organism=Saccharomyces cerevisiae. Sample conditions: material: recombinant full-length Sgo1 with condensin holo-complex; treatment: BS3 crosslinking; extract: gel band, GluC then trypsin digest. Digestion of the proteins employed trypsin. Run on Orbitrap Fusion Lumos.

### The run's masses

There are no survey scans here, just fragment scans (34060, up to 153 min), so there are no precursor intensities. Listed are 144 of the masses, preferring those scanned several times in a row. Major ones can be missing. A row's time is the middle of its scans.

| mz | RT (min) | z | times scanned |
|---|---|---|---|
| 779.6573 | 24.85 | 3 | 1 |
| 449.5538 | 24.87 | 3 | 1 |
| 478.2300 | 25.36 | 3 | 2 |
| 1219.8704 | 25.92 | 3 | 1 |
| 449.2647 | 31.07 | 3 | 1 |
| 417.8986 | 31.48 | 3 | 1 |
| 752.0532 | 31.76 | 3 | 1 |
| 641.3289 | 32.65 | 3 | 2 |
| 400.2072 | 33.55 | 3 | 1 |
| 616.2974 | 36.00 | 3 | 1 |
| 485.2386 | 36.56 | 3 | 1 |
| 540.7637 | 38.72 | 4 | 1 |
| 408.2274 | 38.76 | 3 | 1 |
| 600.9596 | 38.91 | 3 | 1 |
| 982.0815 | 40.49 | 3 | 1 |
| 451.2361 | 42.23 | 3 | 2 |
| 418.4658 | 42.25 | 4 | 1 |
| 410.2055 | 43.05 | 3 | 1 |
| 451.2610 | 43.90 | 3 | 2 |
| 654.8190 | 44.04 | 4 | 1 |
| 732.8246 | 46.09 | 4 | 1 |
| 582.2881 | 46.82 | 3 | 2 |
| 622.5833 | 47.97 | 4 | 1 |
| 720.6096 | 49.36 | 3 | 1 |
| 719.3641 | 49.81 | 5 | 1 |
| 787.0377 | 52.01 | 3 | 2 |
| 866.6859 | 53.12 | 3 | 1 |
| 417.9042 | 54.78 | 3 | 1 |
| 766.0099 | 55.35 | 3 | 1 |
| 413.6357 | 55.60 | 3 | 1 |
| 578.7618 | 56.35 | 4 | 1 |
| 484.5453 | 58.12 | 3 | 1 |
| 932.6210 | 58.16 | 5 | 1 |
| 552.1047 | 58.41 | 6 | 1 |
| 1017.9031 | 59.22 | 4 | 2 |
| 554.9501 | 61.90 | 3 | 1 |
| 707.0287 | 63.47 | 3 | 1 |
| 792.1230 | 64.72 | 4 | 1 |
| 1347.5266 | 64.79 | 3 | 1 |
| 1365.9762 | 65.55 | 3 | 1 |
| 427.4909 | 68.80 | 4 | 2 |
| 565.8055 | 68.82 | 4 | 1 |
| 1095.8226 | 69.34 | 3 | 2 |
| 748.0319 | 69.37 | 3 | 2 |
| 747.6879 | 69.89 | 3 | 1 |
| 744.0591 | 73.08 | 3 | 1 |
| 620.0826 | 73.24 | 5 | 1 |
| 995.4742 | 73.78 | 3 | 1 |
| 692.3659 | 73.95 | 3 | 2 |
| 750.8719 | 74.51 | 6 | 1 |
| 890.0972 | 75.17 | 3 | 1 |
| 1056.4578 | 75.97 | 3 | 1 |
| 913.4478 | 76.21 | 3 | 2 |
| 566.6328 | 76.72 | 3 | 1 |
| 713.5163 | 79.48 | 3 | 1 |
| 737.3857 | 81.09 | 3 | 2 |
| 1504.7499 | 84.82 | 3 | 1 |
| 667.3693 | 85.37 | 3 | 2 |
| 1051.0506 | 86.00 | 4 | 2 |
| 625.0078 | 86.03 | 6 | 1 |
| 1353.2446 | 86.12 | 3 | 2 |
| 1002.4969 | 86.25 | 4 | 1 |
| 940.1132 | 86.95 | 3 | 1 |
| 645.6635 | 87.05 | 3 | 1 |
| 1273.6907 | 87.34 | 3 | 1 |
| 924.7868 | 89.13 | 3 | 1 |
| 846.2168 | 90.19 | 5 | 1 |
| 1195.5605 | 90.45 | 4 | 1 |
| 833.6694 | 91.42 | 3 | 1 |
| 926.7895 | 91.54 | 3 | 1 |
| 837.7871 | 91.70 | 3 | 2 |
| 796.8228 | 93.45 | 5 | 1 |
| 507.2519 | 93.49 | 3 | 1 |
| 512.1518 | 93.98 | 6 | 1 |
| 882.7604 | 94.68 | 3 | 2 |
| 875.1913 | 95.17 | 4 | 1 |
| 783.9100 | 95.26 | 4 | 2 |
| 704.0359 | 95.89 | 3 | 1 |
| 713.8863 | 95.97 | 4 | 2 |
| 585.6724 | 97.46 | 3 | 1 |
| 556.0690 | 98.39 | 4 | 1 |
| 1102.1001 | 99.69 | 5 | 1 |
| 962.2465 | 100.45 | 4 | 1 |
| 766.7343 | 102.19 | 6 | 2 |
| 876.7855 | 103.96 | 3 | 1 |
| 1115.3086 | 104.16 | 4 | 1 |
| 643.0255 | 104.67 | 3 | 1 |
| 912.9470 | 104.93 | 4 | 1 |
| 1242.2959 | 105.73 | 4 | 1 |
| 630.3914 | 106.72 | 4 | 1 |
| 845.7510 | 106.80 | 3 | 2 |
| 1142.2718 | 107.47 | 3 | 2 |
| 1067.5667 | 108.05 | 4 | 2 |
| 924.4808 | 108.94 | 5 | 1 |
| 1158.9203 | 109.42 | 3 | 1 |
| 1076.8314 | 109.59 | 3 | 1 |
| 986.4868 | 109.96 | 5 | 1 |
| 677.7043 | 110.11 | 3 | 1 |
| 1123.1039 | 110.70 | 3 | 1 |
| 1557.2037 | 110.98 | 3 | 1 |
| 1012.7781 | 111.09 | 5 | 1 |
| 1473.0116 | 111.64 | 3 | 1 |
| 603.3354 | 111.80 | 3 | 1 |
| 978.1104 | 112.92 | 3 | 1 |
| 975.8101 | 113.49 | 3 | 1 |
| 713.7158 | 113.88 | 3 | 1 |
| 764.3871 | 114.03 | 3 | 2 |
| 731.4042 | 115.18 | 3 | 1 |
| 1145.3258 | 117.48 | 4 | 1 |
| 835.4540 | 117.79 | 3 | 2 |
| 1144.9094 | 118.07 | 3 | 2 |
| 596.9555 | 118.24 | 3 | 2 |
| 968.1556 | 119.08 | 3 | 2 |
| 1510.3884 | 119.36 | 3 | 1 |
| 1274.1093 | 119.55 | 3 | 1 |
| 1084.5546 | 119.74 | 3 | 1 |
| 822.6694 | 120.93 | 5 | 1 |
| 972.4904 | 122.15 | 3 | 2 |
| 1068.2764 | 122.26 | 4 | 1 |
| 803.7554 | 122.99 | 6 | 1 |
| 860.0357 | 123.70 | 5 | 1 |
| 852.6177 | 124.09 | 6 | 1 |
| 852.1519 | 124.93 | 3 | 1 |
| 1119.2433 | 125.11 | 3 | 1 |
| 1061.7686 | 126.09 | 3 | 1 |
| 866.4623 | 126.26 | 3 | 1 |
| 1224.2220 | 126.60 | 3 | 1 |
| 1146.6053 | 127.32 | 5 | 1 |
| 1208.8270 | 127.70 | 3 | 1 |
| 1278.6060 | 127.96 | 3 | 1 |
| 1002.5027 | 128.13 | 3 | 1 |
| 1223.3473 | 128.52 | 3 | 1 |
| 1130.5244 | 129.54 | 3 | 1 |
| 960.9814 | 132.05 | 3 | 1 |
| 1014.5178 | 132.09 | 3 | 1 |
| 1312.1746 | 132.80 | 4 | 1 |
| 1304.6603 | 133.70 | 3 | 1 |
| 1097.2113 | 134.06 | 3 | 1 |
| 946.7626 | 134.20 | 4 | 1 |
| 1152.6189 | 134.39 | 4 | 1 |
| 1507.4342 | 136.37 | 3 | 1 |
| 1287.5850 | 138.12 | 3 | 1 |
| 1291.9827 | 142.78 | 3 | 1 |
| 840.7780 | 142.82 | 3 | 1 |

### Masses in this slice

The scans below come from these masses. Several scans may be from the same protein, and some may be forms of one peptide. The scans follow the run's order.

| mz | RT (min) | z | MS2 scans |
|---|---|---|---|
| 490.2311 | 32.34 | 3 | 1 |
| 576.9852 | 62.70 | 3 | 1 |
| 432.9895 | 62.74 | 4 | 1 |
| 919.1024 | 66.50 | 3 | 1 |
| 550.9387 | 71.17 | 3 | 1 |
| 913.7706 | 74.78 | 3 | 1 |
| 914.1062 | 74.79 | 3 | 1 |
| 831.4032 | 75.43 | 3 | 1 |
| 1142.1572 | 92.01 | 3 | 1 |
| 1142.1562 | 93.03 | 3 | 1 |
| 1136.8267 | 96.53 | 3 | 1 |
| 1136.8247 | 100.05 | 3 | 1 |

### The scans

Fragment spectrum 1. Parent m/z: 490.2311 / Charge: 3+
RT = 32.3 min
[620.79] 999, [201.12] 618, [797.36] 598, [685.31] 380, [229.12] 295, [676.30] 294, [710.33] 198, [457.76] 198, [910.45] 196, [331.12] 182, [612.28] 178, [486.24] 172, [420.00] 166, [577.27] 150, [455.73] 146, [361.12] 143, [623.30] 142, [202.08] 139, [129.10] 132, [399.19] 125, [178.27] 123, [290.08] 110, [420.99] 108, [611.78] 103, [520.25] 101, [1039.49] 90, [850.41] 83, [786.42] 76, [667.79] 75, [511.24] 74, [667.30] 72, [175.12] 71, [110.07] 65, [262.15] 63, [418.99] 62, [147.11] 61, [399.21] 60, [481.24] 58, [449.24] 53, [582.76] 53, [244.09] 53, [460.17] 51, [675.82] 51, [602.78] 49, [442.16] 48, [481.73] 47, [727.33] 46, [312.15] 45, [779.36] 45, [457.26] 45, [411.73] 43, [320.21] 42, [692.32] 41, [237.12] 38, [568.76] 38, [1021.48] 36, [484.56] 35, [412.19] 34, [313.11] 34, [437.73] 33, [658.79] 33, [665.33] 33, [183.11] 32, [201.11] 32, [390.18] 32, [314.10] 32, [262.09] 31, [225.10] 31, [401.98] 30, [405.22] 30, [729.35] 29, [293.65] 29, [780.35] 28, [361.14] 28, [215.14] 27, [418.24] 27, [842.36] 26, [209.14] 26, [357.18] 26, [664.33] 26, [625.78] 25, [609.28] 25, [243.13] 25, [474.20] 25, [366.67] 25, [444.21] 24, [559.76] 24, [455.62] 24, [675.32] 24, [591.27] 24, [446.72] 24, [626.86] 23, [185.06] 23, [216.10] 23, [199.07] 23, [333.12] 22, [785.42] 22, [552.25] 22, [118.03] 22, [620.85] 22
Best candidate: VESNELSSHSHSR
How sure: very high
From: Increased copper sensitivity protein 2 (ICS2, P38284)
Peak assignments: 175.12: y1; 262.15: y2; 399.21: y3; 486.24: y4; 623.30: y5; 312.15: y5^2+; 710.33: y6; 797.36: y7; 399.19: y7^2+; 910.45: y8; 455.73: y8^2+; 1039.49: y9; 520.25: y9^2+; 577.27: y10^2+; 620.79: y11^2+; 685.31: y12^2+; 229.12: b2; 692.32: y6-H2O; 779.36: y7-H2O; 780.35: y7-NH3; 390.18: y7-H2O^2+; 446.72: y8-H2O^2+; 1021.48: y9-H2O; 511.24: y9-H2O^2+; 568.76: y10-NH3^2+; 611.78: y11-H2O^2+; 612.28: y11-NH3^2+; 676.30: y12-H2O^2+; 201.12: a2; 484.56: p-NH3^3+; 202.08: int SN; 215.14: int EL-CO; 216.10: int NE-CO; 225.10: int SH; 243.13: int EL; 244.09: int NE; 313.11: int ESN-H2O; 331.12: int ESN; 357.18: int NEL; 444.21: int SNEL; 460.17: int ESNE; 110.07: Imm-H

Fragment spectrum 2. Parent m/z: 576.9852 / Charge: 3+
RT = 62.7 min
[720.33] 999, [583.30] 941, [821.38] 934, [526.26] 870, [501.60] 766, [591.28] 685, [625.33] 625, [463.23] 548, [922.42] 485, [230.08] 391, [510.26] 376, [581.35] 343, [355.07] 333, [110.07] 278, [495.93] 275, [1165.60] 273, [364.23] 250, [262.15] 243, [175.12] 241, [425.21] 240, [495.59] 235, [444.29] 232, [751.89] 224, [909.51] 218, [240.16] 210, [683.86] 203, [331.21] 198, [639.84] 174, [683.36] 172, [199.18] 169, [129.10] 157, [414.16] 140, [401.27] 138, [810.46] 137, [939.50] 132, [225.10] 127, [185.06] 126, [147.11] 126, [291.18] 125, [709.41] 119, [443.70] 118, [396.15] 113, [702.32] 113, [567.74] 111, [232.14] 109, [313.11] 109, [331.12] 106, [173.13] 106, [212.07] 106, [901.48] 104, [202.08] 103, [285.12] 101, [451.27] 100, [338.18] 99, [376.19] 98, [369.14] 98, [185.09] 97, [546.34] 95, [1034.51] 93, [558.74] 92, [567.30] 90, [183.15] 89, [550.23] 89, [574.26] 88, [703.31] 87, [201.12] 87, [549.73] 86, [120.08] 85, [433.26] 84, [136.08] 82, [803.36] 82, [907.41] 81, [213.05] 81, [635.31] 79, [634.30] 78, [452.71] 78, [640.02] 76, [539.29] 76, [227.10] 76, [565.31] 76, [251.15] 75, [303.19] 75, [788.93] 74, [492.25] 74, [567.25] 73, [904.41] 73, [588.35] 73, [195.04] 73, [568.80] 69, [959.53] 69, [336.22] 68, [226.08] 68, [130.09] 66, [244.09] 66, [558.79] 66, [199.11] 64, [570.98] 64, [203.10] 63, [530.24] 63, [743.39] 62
Best candidate: LLHSLPEETQHIVGR
How sure: very high
From: Nitrogen permease reactivator protein (NPR1, P22211)
Peak assignments: 175.12: y1; 232.14: y2; 331.21: y3; 444.29: y4; 581.35: y5; 291.18: y5^2+; 709.41: y6; 810.46: y7; 939.50: y8; 1165.60: y10; 583.30: y10^2+; 639.84: y11^2+; 683.36: y12^2+; 751.89: y13^2+; 501.60: y13^3+; 539.29: y14^3+; 364.23: b3; 451.27: b4; 526.26: y9-NH3^2+; 433.26: b4-H2O; 546.34: b5-H2O; 901.48: b8-H2O; 199.18: a2; 570.98: p-H2O^3+; 338.18: int LHS; 110.07: Imm-H; 683.86: y12^2+ M+1

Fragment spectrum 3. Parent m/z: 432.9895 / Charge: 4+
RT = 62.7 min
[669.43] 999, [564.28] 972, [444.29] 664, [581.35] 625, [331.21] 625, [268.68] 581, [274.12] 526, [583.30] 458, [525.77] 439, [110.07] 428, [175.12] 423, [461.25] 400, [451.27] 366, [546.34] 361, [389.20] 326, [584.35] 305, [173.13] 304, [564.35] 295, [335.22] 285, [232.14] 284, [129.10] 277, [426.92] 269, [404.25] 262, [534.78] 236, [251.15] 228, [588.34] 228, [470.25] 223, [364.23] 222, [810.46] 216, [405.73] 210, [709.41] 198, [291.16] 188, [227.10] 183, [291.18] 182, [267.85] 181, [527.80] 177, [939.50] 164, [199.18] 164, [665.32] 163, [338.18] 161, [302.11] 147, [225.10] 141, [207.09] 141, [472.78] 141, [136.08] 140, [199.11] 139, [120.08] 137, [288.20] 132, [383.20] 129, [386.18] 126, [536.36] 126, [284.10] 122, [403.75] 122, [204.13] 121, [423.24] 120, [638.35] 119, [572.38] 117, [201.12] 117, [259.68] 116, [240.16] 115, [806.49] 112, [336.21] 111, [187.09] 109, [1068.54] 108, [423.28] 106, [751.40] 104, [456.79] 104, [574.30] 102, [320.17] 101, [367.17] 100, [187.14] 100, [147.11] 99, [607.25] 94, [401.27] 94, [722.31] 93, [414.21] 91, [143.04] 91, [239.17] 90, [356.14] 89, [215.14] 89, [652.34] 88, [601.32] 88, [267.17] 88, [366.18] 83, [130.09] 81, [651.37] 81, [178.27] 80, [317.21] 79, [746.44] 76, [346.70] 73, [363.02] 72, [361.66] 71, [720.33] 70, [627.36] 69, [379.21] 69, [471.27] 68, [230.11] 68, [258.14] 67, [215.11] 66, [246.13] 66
The same neutral mass as scan 2, in a different charge state and at about the same time. The peaks in common include scan 2's y3, y4, y5, y5^2+, y6, y7, y8 and y10^2+.
Best candidate: LLHSLPEETQHIVGR
How sure: very high
From: Nitrogen permease reactivator protein (NPR1, P22211)
Peak assignments: 175.12: y1; 232.14: y2; 331.21: y3; 444.29: y4; 581.35: y5; 291.18: y5^2+; 709.41: y6; 810.46: y7; 405.73: y7^2+; 939.50: y8; 470.25: y8^2+; 1068.54: y9; 534.78: y9^2+; 583.30: y10^2+; 389.20: y10^3+; 364.23: b3; 451.27: b4; 564.35: b5; 215.11: y2-NH3; 346.70: y6-NH3^2+; 461.25: y8-H2O^2+; 525.77: y9-H2O^2+; 574.30: y10-H2O^2+; 546.34: b5-H2O; 199.18: a2; 536.36: a5; 320.17: int LHS-H2O; 338.18: int LHS; 356.14: int PEE; 367.17: int TQH; 379.21: int QHI; 722.31: int PEETQH; 110.07: Imm-H

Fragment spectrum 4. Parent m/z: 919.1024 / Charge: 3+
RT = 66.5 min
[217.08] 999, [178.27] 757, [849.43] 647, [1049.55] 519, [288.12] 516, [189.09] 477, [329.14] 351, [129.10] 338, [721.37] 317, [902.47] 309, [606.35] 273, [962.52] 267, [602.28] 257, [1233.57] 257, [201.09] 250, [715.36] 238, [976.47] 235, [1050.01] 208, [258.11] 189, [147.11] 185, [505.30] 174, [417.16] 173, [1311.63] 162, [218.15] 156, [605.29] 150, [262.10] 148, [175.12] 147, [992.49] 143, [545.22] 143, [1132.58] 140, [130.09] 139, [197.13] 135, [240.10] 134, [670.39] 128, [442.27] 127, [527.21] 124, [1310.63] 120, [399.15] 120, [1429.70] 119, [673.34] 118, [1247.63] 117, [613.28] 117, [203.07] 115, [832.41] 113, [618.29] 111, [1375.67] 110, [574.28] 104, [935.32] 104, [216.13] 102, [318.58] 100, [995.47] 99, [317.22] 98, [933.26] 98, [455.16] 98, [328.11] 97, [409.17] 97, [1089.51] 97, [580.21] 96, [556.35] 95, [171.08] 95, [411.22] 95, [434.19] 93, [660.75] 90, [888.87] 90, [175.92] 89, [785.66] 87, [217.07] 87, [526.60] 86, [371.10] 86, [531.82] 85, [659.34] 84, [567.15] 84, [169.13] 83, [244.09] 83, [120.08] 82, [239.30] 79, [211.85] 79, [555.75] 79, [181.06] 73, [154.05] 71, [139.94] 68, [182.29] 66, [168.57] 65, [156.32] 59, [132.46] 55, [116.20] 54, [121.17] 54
Best candidate: SEAEQIDTSKNLENM[Oxidation]SIQDTSTVAK
How sure: very high
From: Condensin complex subunit 3 (YCG1, Q06680)
Peak assignments: 147.11: y1; 218.15: y2; 317.22: y3; 505.30: y5; 606.35: y6; 721.37: y7; 849.43: y8; 962.52: y9; 1049.55: y10; 1310.63: y12; 217.08: b2; 288.12: b3; 417.16: b4; 545.22: b5; 1089.51: b10; 602.28: b11^2+; 129.10: y1-H2O; 130.09: y1-NH3; 832.41: y8-NH3; 1132.58: y11-CH4SO; 1375.67: y13-CH4SO; 399.15: b4-H2O; 527.21: b5-H2O; 189.09: a2; 201.09: int EA; 216.13: int SK; 240.10: int EQ-H2O; 244.09: int EN; 258.11: int EQ; 329.14: int AEQ; 1311.63: y12 M+1

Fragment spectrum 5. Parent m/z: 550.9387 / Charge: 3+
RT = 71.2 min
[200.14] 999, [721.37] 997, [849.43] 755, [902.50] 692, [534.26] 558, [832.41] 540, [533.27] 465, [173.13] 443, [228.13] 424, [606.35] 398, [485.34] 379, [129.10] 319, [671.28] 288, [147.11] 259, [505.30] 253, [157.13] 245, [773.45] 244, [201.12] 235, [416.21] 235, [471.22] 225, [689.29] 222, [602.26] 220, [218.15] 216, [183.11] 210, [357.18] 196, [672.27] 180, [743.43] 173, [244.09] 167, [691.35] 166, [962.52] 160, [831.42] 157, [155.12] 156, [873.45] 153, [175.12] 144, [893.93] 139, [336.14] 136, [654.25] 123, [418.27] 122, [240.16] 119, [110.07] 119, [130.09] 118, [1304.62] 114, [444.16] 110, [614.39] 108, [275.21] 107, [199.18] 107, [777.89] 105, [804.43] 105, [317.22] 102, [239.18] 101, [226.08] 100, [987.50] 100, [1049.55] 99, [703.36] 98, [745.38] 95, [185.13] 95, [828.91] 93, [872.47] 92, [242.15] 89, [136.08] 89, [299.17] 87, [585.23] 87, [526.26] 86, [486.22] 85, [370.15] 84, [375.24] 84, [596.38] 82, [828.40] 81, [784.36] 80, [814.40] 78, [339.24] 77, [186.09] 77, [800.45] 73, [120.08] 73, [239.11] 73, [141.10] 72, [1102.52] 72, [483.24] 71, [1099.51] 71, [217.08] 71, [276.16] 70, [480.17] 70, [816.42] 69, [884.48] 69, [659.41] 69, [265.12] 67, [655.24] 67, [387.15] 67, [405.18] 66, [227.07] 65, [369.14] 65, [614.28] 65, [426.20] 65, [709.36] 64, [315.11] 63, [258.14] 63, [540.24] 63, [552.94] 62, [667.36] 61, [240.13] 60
Against scan 4, this peptide measures about 1104.49 Da lighter. The peaks in common include scan 4's y2, y3, y5, y6, y7, y8, y9 and y10.
Best candidate: NLENMSIQDTSTVAK
How sure: very high
From: Condensin complex subunit 3 (YCG1, Q06680)
Peak assignments: 147.11: y1; 218.15: y2; 317.22: y3; 418.27: y4; 505.30: y5; 606.35: y6; 721.37: y7; 849.43: y8; 962.52: y9; 1049.55: y10; 228.13: b2; 357.18: b3; 471.22: b4; 602.26: b5; 689.29: b6; 129.10: y1-H2O; 130.09: y1-NH3; 201.12: y2-NH3; 703.36: y7-H2O; 831.42: y8-H2O; 832.41: y8-NH3; 416.21: y8-H2O^2+; 585.23: b5-NH3; 671.28: b6-H2O; 672.27: b6-NH3; 784.36: b7-H2O; 200.14: a2; 217.08: int DT; 226.08: int EN-H2O; 242.15: int IQ; 244.09: int EN

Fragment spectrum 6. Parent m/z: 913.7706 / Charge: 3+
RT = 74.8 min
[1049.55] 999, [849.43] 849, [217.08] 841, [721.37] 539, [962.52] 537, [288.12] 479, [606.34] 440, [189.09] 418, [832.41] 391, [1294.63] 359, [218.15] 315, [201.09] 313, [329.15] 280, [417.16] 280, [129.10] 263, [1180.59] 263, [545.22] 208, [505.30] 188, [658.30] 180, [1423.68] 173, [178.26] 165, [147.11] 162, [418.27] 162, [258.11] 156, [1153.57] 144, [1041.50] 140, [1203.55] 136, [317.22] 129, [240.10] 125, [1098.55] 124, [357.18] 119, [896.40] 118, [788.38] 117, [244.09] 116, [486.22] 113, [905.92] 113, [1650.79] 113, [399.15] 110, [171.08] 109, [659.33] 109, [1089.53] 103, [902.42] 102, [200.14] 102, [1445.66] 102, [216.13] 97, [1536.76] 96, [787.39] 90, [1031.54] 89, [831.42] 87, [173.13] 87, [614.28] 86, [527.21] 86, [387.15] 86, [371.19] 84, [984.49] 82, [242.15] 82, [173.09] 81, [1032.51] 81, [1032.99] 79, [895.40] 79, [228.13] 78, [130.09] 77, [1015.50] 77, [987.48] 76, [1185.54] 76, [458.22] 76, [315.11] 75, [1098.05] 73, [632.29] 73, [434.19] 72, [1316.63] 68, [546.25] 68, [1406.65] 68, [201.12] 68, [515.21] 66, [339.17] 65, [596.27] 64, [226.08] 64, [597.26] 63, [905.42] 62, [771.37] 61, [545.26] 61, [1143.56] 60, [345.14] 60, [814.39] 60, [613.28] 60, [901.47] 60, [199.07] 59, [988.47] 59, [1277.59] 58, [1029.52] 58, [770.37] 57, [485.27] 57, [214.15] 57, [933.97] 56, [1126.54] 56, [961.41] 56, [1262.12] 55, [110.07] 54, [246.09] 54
Relative to scan 4, this peptide measures about 16.00 Da lighter. Recurring here: scan 4's y2, y3, y5, y6, y7, y8, y9 and y10. Moved by the same mass: scan 4's y12 to 1294.63.
Best candidate: SEAEQIDTSKNLENMSIQDTSTVAK
How sure: very high
From: Condensin complex subunit 3 (YCG1, Q06680)
Peak assignments: 147.11: y1; 218.15: y2; 317.22: y3; 418.27: y4; 505.30: y5; 606.34: y6; 721.37: y7; 849.43: y8; 962.52: y9; 1049.55: y10; 1180.59: y11; 1294.63: y12; 1423.68: y13; 1536.76: y14; 1650.79: y15; 1041.50: y19^2+; 1098.05: y20^2+; 1262.12: y23^2+; 217.08: b2; 288.12: b3; 417.16: b4; 545.22: b5; 658.30: b6; 961.41: b9; 545.26: b10^2+; 1203.55: b11; 1316.63: b12; 1445.66: b13; 129.10: y1-H2O; 130.09: y1-NH3; 200.14: y2-H2O; 201.12: y2-NH3; 831.42: y8-H2O; 832.41: y8-NH3; 1031.54: y10-H2O; 1032.51: y10-NH3; 1277.59: y12-NH3; 1406.65: y13-NH3; 1032.99: y19-NH3^2+; 1089.53: y20-NH3^2+; 1153.57: y21-NH3^2+; 199.07: b2-H2O; 399.15: b4-H2O; 527.21: b5-H2O; 1185.54: b11-H2O; 771.37: b14-H2O^2+; 189.09: a2; 173.09: int EA-CO; 201.09: int EA; 214.15: int QI-CO; 216.13: int SK; 226.08: int EN-H2O; 228.13: int NL; 240.10: int EQ-H2O; 242.15: int QI; 244.09: int EN; 246.09: int NM; 258.11: int EQ; 329.15: int AEQ; 345.14: int QDT; 357.18: int QID; 371.19: int EQI; 458.22: int QIDT; 485.27: int KNLE; 486.22: int EQID; 1098.55: y20^2+ M+1

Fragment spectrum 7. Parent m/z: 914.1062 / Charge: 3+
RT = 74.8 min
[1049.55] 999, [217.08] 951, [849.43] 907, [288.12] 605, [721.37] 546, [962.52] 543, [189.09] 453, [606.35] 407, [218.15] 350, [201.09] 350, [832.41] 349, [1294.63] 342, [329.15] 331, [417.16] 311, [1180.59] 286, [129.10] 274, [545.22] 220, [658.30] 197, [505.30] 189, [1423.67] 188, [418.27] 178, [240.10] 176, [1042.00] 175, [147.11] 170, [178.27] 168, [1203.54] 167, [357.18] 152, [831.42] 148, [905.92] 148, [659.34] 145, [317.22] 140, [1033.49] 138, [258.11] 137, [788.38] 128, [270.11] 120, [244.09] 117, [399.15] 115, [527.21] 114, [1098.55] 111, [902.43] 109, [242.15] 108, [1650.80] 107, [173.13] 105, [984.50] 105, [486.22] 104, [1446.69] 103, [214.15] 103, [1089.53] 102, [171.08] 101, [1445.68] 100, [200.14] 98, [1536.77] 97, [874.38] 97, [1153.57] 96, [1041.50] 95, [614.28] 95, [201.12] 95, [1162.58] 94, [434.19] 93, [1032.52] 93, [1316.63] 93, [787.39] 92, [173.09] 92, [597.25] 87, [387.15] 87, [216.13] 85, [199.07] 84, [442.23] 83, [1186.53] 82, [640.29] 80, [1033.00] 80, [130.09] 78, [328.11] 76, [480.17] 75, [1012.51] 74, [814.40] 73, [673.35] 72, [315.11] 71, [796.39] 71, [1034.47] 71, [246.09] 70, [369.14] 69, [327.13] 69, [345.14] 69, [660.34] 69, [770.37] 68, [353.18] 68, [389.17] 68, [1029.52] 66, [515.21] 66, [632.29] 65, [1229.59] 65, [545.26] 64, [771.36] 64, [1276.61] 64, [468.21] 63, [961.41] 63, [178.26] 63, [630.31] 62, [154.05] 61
Best candidate: SEAEQIDTSKNLENMSIQDTSTVAK isolated at M+1
How sure: very high
From: Condensin complex subunit 3 (YCG1, Q06680)
Peak assignments: 147.11: y1; 218.15: y2; 317.22: y3; 418.27: y4; 505.30: y5; 606.35: y6; 721.37: y7; 849.43: y8; 962.52: y9; 1049.55: y10; 1180.59: y11; 1294.63: y12; 1423.67: y13; 1536.77: y14; 1650.80: y15; 1041.50: y19^2+; 217.08: b2; 288.12: b3; 417.16: b4; 545.22: b5; 658.30: b6; 874.38: b8; 961.41: b9; 545.26: b10^2+; 1203.54: b11; 1316.63: b12; 1445.68: b13; 129.10: y1-H2O; 130.09: y1-NH3; 200.14: y2-H2O; 201.12: y2-NH3; 831.42: y8-H2O; 832.41: y8-NH3; 1032.52: y10-NH3; 1162.58: y11-H2O; 1276.61: y12-H2O; 1033.00: y19-NH3^2+; 1089.53: y20-NH3^2+; 1153.57: y21-NH3^2+; 199.07: b2-H2O; 270.11: b3-H2O; 399.15: b4-H2O; 527.21: b5-H2O; 640.29: b6-H2O; 771.36: b14-H2O^2+; 189.09: a2; 389.17: a4; 630.31: a6; 173.09: int EA-CO; 201.09: int EA; 214.15: int QI-CO; 216.13: int SK; 240.10: int EQ-H2O; 242.15: int QI; 244.09: int EN; 246.09: int NM; 258.11: int EQ; 327.13: int QDT-H2O; 329.15: int AEQ; 345.14: int QDT; 357.18: int QID; 442.23: int AEQI; 486.22: int EQID; 1042.00: y19^2+ M+1; 1446.69: b13 M+1

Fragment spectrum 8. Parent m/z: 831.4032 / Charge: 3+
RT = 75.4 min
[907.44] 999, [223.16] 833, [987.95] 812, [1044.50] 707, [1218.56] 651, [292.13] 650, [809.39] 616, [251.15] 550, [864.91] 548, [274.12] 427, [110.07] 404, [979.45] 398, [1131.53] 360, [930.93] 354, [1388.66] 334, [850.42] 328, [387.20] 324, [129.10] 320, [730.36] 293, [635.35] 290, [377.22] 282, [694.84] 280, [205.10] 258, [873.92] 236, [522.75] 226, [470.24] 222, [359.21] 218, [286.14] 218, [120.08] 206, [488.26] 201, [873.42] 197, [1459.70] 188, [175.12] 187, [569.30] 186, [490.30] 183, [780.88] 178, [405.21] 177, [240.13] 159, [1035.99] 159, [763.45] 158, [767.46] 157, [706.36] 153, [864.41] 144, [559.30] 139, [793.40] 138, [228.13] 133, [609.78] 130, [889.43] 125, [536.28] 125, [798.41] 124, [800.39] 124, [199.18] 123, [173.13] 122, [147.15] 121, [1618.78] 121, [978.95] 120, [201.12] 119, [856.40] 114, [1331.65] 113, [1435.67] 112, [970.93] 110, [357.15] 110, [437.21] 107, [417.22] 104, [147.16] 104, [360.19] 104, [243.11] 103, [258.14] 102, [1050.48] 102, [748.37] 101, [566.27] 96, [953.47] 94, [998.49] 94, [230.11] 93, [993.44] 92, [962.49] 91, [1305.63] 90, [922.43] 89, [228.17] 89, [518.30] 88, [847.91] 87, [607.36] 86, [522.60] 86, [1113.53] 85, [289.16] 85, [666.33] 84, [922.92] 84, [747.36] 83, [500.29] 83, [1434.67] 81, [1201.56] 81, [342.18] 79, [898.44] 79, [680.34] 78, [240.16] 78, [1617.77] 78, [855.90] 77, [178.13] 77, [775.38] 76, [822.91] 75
Best candidate: FGSLINDQGTAGLSSHGGSFAAQNR
How sure: very high
From: Nitrogen permease reactivator protein (NPR1, P22211)
Peak assignments: 175.12: y1; 289.16: y2; 417.22: y3; 488.26: y4; 559.30: y5; 706.36: y6; 793.40: y7; 850.42: y8; 907.44: y9; 1044.50: y10; 522.75: y10^2+; 1131.53: y11; 566.27: y11^2+; 1218.56: y12; 609.78: y12^2+; 1331.65: y13; 666.33: y13^2+; 1388.66: y14; 694.84: y14^2+; 1459.70: y15; 730.36: y15^2+; 780.88: y16^2+; 1617.77: y17; 809.39: y17^2+; 873.42: y18^2+; 930.93: y19^2+; 987.95: y20^2+; 205.10: b2; 292.13: b3; 405.21: b4; 518.30: b5; 747.36: b7; 889.43: y9-H2O; 1113.53: y11-H2O; 800.39: y17-H2O^2+; 864.41: y18-H2O^2+; 864.91: y18-NH3^2+; 978.95: y20-H2O^2+; 979.45: y20-NH3^2+; 1035.99: y21-NH3^2+; 274.12: b3-H2O; 387.20: b4-H2O; 500.29: b5-H2O; 377.22: a4; 490.30: a5; 173.13: int SL-CO; 201.12: int SL; 228.13: int IN; 230.11: int GTA; 240.13: int GSL-H2O; 243.11: int QN; 258.14: int GSL; 110.07: Imm-H; 120.08: Imm-F; 873.92: y18^2+ M+1; 1618.78: y17 M+1

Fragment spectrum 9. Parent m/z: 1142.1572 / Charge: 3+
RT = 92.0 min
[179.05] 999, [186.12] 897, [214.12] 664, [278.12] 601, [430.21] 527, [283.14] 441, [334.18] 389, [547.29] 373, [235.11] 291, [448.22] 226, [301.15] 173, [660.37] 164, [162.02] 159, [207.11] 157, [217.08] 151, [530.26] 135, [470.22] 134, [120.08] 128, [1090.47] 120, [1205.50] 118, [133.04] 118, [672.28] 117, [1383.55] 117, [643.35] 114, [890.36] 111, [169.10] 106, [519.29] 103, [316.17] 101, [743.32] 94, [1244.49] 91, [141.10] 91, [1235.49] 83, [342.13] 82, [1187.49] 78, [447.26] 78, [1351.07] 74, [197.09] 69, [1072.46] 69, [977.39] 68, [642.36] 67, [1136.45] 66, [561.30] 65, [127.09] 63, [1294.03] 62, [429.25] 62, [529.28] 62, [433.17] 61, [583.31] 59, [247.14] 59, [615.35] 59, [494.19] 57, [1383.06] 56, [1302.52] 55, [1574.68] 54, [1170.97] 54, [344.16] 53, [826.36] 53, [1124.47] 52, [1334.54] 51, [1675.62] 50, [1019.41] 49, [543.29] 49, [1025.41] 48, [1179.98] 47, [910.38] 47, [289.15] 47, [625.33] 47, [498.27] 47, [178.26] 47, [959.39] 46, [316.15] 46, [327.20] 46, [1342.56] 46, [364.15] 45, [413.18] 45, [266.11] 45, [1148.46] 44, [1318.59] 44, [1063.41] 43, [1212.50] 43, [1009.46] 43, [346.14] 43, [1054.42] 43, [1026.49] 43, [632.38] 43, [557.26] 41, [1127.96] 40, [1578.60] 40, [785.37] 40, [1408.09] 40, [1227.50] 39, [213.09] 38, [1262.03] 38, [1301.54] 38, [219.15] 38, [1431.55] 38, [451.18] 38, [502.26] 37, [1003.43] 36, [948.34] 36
Best candidate: NVSFVLPDEKSDAM[Oxidation]SIDEEDKDSESFSEVC[Carbamidomethyl]
How sure: very high
From: Condensin complex subunit 3 (YCG1, Q06680)
Peak assignments: 179.05: y1; 278.12: y2; 494.19: y4; 1187.49: y10; 1302.52: y11; 1431.55: y12; 1675.62: y14; 1212.50: y21^2+; 1383.06: y24^2+; 214.12: b2; 301.15: b3; 448.22: b4; 547.29: b5; 660.37: b6; 197.09: b2-NH3; 283.14: b3-H2O; 430.21: b4-H2O; 529.28: b5-H2O; 530.26: b5-NH3; 642.36: b6-H2O; 643.35: b6-NH3; 186.12: a2; 519.29: a5; 632.38: a6; 207.11: int SF-CO; 213.09: int PD; 217.08: int SE; 219.15: int FV-CO; 235.11: int SF; 247.14: int FV; 316.15: int SID; 316.17: int VSF-H2O; 334.18: int VSF; 342.13: int PDE; 346.14: int ESF-H2O; 364.15: int ESF; 447.26: int SFVL; 451.18: int SESF; 470.22: int PDEK; 557.26: int PDEKS; 672.28: int PDEKSD; 120.08: Imm-F; 133.04: Imm-C(cam); 1383.55: y24^2+ M+1

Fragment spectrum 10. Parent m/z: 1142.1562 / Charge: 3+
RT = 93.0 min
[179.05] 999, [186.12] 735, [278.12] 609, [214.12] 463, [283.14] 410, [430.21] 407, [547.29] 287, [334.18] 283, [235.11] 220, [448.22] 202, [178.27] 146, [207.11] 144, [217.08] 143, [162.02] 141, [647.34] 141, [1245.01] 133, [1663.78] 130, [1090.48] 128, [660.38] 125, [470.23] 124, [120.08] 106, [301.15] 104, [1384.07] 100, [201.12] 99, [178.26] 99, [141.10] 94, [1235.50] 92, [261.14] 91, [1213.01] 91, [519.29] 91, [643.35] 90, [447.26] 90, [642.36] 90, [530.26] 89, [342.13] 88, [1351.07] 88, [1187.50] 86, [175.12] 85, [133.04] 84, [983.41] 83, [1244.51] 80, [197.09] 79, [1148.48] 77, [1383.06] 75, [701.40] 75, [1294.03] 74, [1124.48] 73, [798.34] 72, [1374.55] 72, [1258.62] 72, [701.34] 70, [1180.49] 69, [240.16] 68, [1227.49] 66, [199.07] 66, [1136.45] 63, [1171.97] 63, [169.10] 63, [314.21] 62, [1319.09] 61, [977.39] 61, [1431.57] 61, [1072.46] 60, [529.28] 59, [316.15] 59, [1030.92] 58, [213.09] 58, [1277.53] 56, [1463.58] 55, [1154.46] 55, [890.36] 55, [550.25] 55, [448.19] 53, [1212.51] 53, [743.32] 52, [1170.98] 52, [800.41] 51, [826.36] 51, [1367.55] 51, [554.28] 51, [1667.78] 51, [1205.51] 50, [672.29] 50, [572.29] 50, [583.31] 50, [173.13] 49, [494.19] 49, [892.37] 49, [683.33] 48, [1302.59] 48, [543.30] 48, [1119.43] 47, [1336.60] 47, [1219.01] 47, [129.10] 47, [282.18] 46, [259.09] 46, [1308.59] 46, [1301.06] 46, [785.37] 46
Same precursor as scan 9. The peaks in common include scan 9's b6, y1, y2, y4, y10, y12, y21^2+ and y24^2+.
Best candidate: NVSFVLPDEKSDAM[Oxidation]SIDEEDKDSESFSEVC[Carbamidomethyl]
How sure: high
From: Condensin complex subunit 3 (YCG1, Q06680)
Peak assignments: 179.05: y1; 278.12: y2; 494.19: y4; 1187.50: y10; 1431.57: y12; 1212.51: y21^2+; 1383.06: y24^2+; 214.12: b2; 301.15: b3; 448.22: b4; 547.29: b5; 660.38: b6; 1180.49: y21-CH4SO^2+; 1374.55: y24-NH3^2+; 197.09: b2-NH3; 283.14: b3-H2O; 430.21: b4-H2O; 529.28: b5-H2O; 530.26: b5-NH3; 642.36: b6-H2O; 643.35: b6-NH3; 1384.07: b25-NH3^2+; 186.12: a2; 519.29: a5; 173.13: int SI-CO; 199.07: int SE-H2O; 201.12: int SI; 207.11: int SF-CO; 213.09: int PD; 217.08: int SE; 235.11: int SF; 259.09: int EE; 316.15: int SID; 334.18: int VSF; 342.13: int PDE; 447.26: int SFVL; 470.23: int PDEK; 672.29: int PDEKSD; 120.08: Imm-F; 133.04: Imm-C(cam); 1213.01: y21^2+ M+1

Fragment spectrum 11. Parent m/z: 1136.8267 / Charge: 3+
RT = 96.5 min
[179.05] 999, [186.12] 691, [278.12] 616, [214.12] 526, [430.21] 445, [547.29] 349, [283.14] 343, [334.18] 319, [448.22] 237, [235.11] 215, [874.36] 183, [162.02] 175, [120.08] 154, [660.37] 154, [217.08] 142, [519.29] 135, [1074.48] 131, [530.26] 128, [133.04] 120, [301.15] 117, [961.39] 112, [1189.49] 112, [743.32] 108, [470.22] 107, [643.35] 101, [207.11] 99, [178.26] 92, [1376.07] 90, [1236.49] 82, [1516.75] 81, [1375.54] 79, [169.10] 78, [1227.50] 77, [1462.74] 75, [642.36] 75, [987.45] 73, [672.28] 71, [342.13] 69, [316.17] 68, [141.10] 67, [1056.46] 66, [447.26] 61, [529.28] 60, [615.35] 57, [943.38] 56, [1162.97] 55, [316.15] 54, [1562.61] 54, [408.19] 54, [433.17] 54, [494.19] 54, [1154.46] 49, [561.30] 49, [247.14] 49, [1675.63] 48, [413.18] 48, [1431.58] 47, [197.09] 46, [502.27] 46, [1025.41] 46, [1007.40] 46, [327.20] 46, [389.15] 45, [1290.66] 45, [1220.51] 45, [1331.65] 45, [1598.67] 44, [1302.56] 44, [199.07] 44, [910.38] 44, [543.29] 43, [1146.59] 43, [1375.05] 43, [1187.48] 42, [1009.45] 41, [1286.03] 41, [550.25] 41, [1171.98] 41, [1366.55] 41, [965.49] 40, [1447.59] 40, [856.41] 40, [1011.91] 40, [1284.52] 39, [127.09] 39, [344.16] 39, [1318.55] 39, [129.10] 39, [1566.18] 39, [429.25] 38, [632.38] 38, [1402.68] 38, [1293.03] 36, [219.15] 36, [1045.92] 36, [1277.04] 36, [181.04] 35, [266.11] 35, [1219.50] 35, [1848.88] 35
Compared with scan 10, this peptide measures about 15.99 Da lighter. The peaks in common include scan 10's b3, b4, b5, b6, y1, y2, y4 and y10. Moved by the same mass, divided by the ion's charge: that scan's y24^2+ to 1375.05.
Best candidate: NVSFVLPDEKSDAMSIDEEDKDSESFSEVC[Carbamidomethyl]
How sure: high
From: Condensin complex subunit 3 (YCG1, Q06680)
Peak assignments: 179.05: y1; 278.12: y2; 494.19: y4; 1187.48: y10; 1675.63: y14; 1375.05: y24^2+; 214.12: b2; 301.15: b3; 448.22: b4; 547.29: b5; 660.37: b6; 1331.65: b12; 1402.68: b13; 1848.88: b17; 1566.18: b28^2+; 389.15: y3-H2O; 1366.55: y24-NH3^2+; 197.09: b2-NH3; 283.14: b3-H2O; 430.21: b4-H2O; 529.28: b5-H2O; 530.26: b5-NH3; 642.36: b6-H2O; 643.35: b6-NH3; 186.12: a2; 519.29: a5; 632.38: a6; 199.07: int SE-H2O; 207.11: int SF-CO; 217.08: int SE; 219.15: int FV-CO; 235.11: int SF; 247.14: int FV; 316.17: int VSF-H2O; 334.18: int VSF; 342.13: int PDE; 447.26: int SFVL; 470.22: int PDEK; 672.28: int PDEKSD; 120.08: Imm-F; 133.04: Imm-C(cam); 1375.54: y24^2+ M+1

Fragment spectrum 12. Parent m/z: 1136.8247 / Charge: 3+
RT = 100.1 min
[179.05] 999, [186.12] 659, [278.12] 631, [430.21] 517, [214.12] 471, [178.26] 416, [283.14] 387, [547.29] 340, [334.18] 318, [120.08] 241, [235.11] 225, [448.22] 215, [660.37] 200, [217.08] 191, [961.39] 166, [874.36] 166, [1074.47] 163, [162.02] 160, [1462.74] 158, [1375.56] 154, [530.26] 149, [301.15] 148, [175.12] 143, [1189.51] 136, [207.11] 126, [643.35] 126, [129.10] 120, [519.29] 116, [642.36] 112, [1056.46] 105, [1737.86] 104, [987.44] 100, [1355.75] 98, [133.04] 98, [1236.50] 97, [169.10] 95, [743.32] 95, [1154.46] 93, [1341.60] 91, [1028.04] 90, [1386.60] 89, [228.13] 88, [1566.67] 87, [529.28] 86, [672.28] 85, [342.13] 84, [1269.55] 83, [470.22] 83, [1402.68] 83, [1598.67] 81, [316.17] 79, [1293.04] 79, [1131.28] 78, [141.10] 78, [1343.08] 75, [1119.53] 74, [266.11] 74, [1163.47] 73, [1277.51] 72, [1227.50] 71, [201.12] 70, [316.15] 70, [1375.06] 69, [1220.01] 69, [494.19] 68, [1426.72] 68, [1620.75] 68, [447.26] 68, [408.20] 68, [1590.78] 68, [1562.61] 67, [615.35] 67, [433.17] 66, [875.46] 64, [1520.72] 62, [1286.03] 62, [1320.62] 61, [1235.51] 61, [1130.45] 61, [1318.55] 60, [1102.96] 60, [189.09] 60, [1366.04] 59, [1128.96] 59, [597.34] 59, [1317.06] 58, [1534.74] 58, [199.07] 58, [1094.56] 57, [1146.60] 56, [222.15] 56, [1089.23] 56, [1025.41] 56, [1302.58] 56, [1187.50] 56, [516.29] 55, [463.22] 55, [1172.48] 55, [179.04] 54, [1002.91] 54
The same precursor as scan 11, but 4 min later. Recurring here: scan 11's b5, b6, b13, y1, y2, y4, y10 and y24^2+.
Best candidate: NVSFVLPDEKSDAMSIDEEDKDSESFSEVC[Carbamidomethyl]
How sure: high
From: Condensin complex subunit 3 (YCG1, Q06680)
Peak assignments: 179.05: y1; 278.12: y2; 494.19: y4; 1187.50: y10; 1375.06: y24^2+; 214.12: b2; 301.15: b3; 448.22: b4; 547.29: b5; 660.37: b6; 1402.68: b13; 1620.75: b15; 1366.04: y24-H2O^2+; 283.14: b3-H2O; 430.21: b4-H2O; 529.28: b5-H2O; 530.26: b5-NH3; 642.36: b6-H2O; 643.35: b6-NH3; 186.12: a2; 519.29: a5; 189.09: int SE-CO; 199.07: int SE-H2O; 201.12: int SI; 207.11: int SF-CO; 217.08: int SE; 235.11: int SF; 316.15: int SID; 316.17: int VSF-H2O; 334.18: int VSF; 342.13: int PDE; 447.26: int SFVL; 463.22: int FSEV; 470.22: int PDEK; 672.28: int PDEKSD; 120.08: Imm-F; 133.04: Imm-C(cam); 1375.56: y24^2+ M+1

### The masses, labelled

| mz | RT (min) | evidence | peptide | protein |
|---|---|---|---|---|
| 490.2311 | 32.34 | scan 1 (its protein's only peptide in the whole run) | VESNELSSHSHSR | ICS2 (rests on one peptide) |
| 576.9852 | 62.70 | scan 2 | LLHSLPEETQHIVGR | NPR1 |
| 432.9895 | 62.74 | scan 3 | LLHSLPEETQHIVGR | NPR1 |
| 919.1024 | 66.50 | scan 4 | SEAEQIDTSKNLENM[Oxidation]SIQDTSTVAK | YCG1 |
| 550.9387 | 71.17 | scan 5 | NLENMSIQDTSTVAK | YCG1 |
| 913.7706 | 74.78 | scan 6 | SEAEQIDTSKNLENMSIQDTSTVAK | YCG1 |
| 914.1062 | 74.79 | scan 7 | SEAEQIDTSKNLENMSIQDTSTVAK isolated at M+1 | YCG1 |
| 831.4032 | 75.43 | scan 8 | FGSLINDQGTAGLSSHGGSFAAQNR | NPR1 |
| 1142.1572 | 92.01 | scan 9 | NVSFVLPDEKSDAM[Oxidation]SIDEEDKDSESFSEVC[Carbamidomethyl] | YCG1 |
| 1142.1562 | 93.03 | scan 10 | NVSFVLPDEKSDAM[Oxidation]SIDEEDKDSESFSEVC[Carbamidomethyl] | YCG1 |
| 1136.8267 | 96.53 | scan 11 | NVSFVLPDEKSDAMSIDEEDKDSESFSEVC[Carbamidomethyl] | YCG1 |
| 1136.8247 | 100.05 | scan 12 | NVSFVLPDEKSDAMSIDEEDKDSESFSEVC[Carbamidomethyl] | YCG1 |

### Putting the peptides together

- Scans 2, 3 and 8: 2 peptides of Nitrogen permease reactivator protein (NPR1, P22211). These scans cover residues 123-147 and 707-721 of its 790 residues.
- Scans 4, 5, 6, 7, 9, 10, 11 and 12: 3 peptides of Condensin complex subunit 3 (YCG1, Q06680). These scans cover residues 981-1035 of its 1035 residues.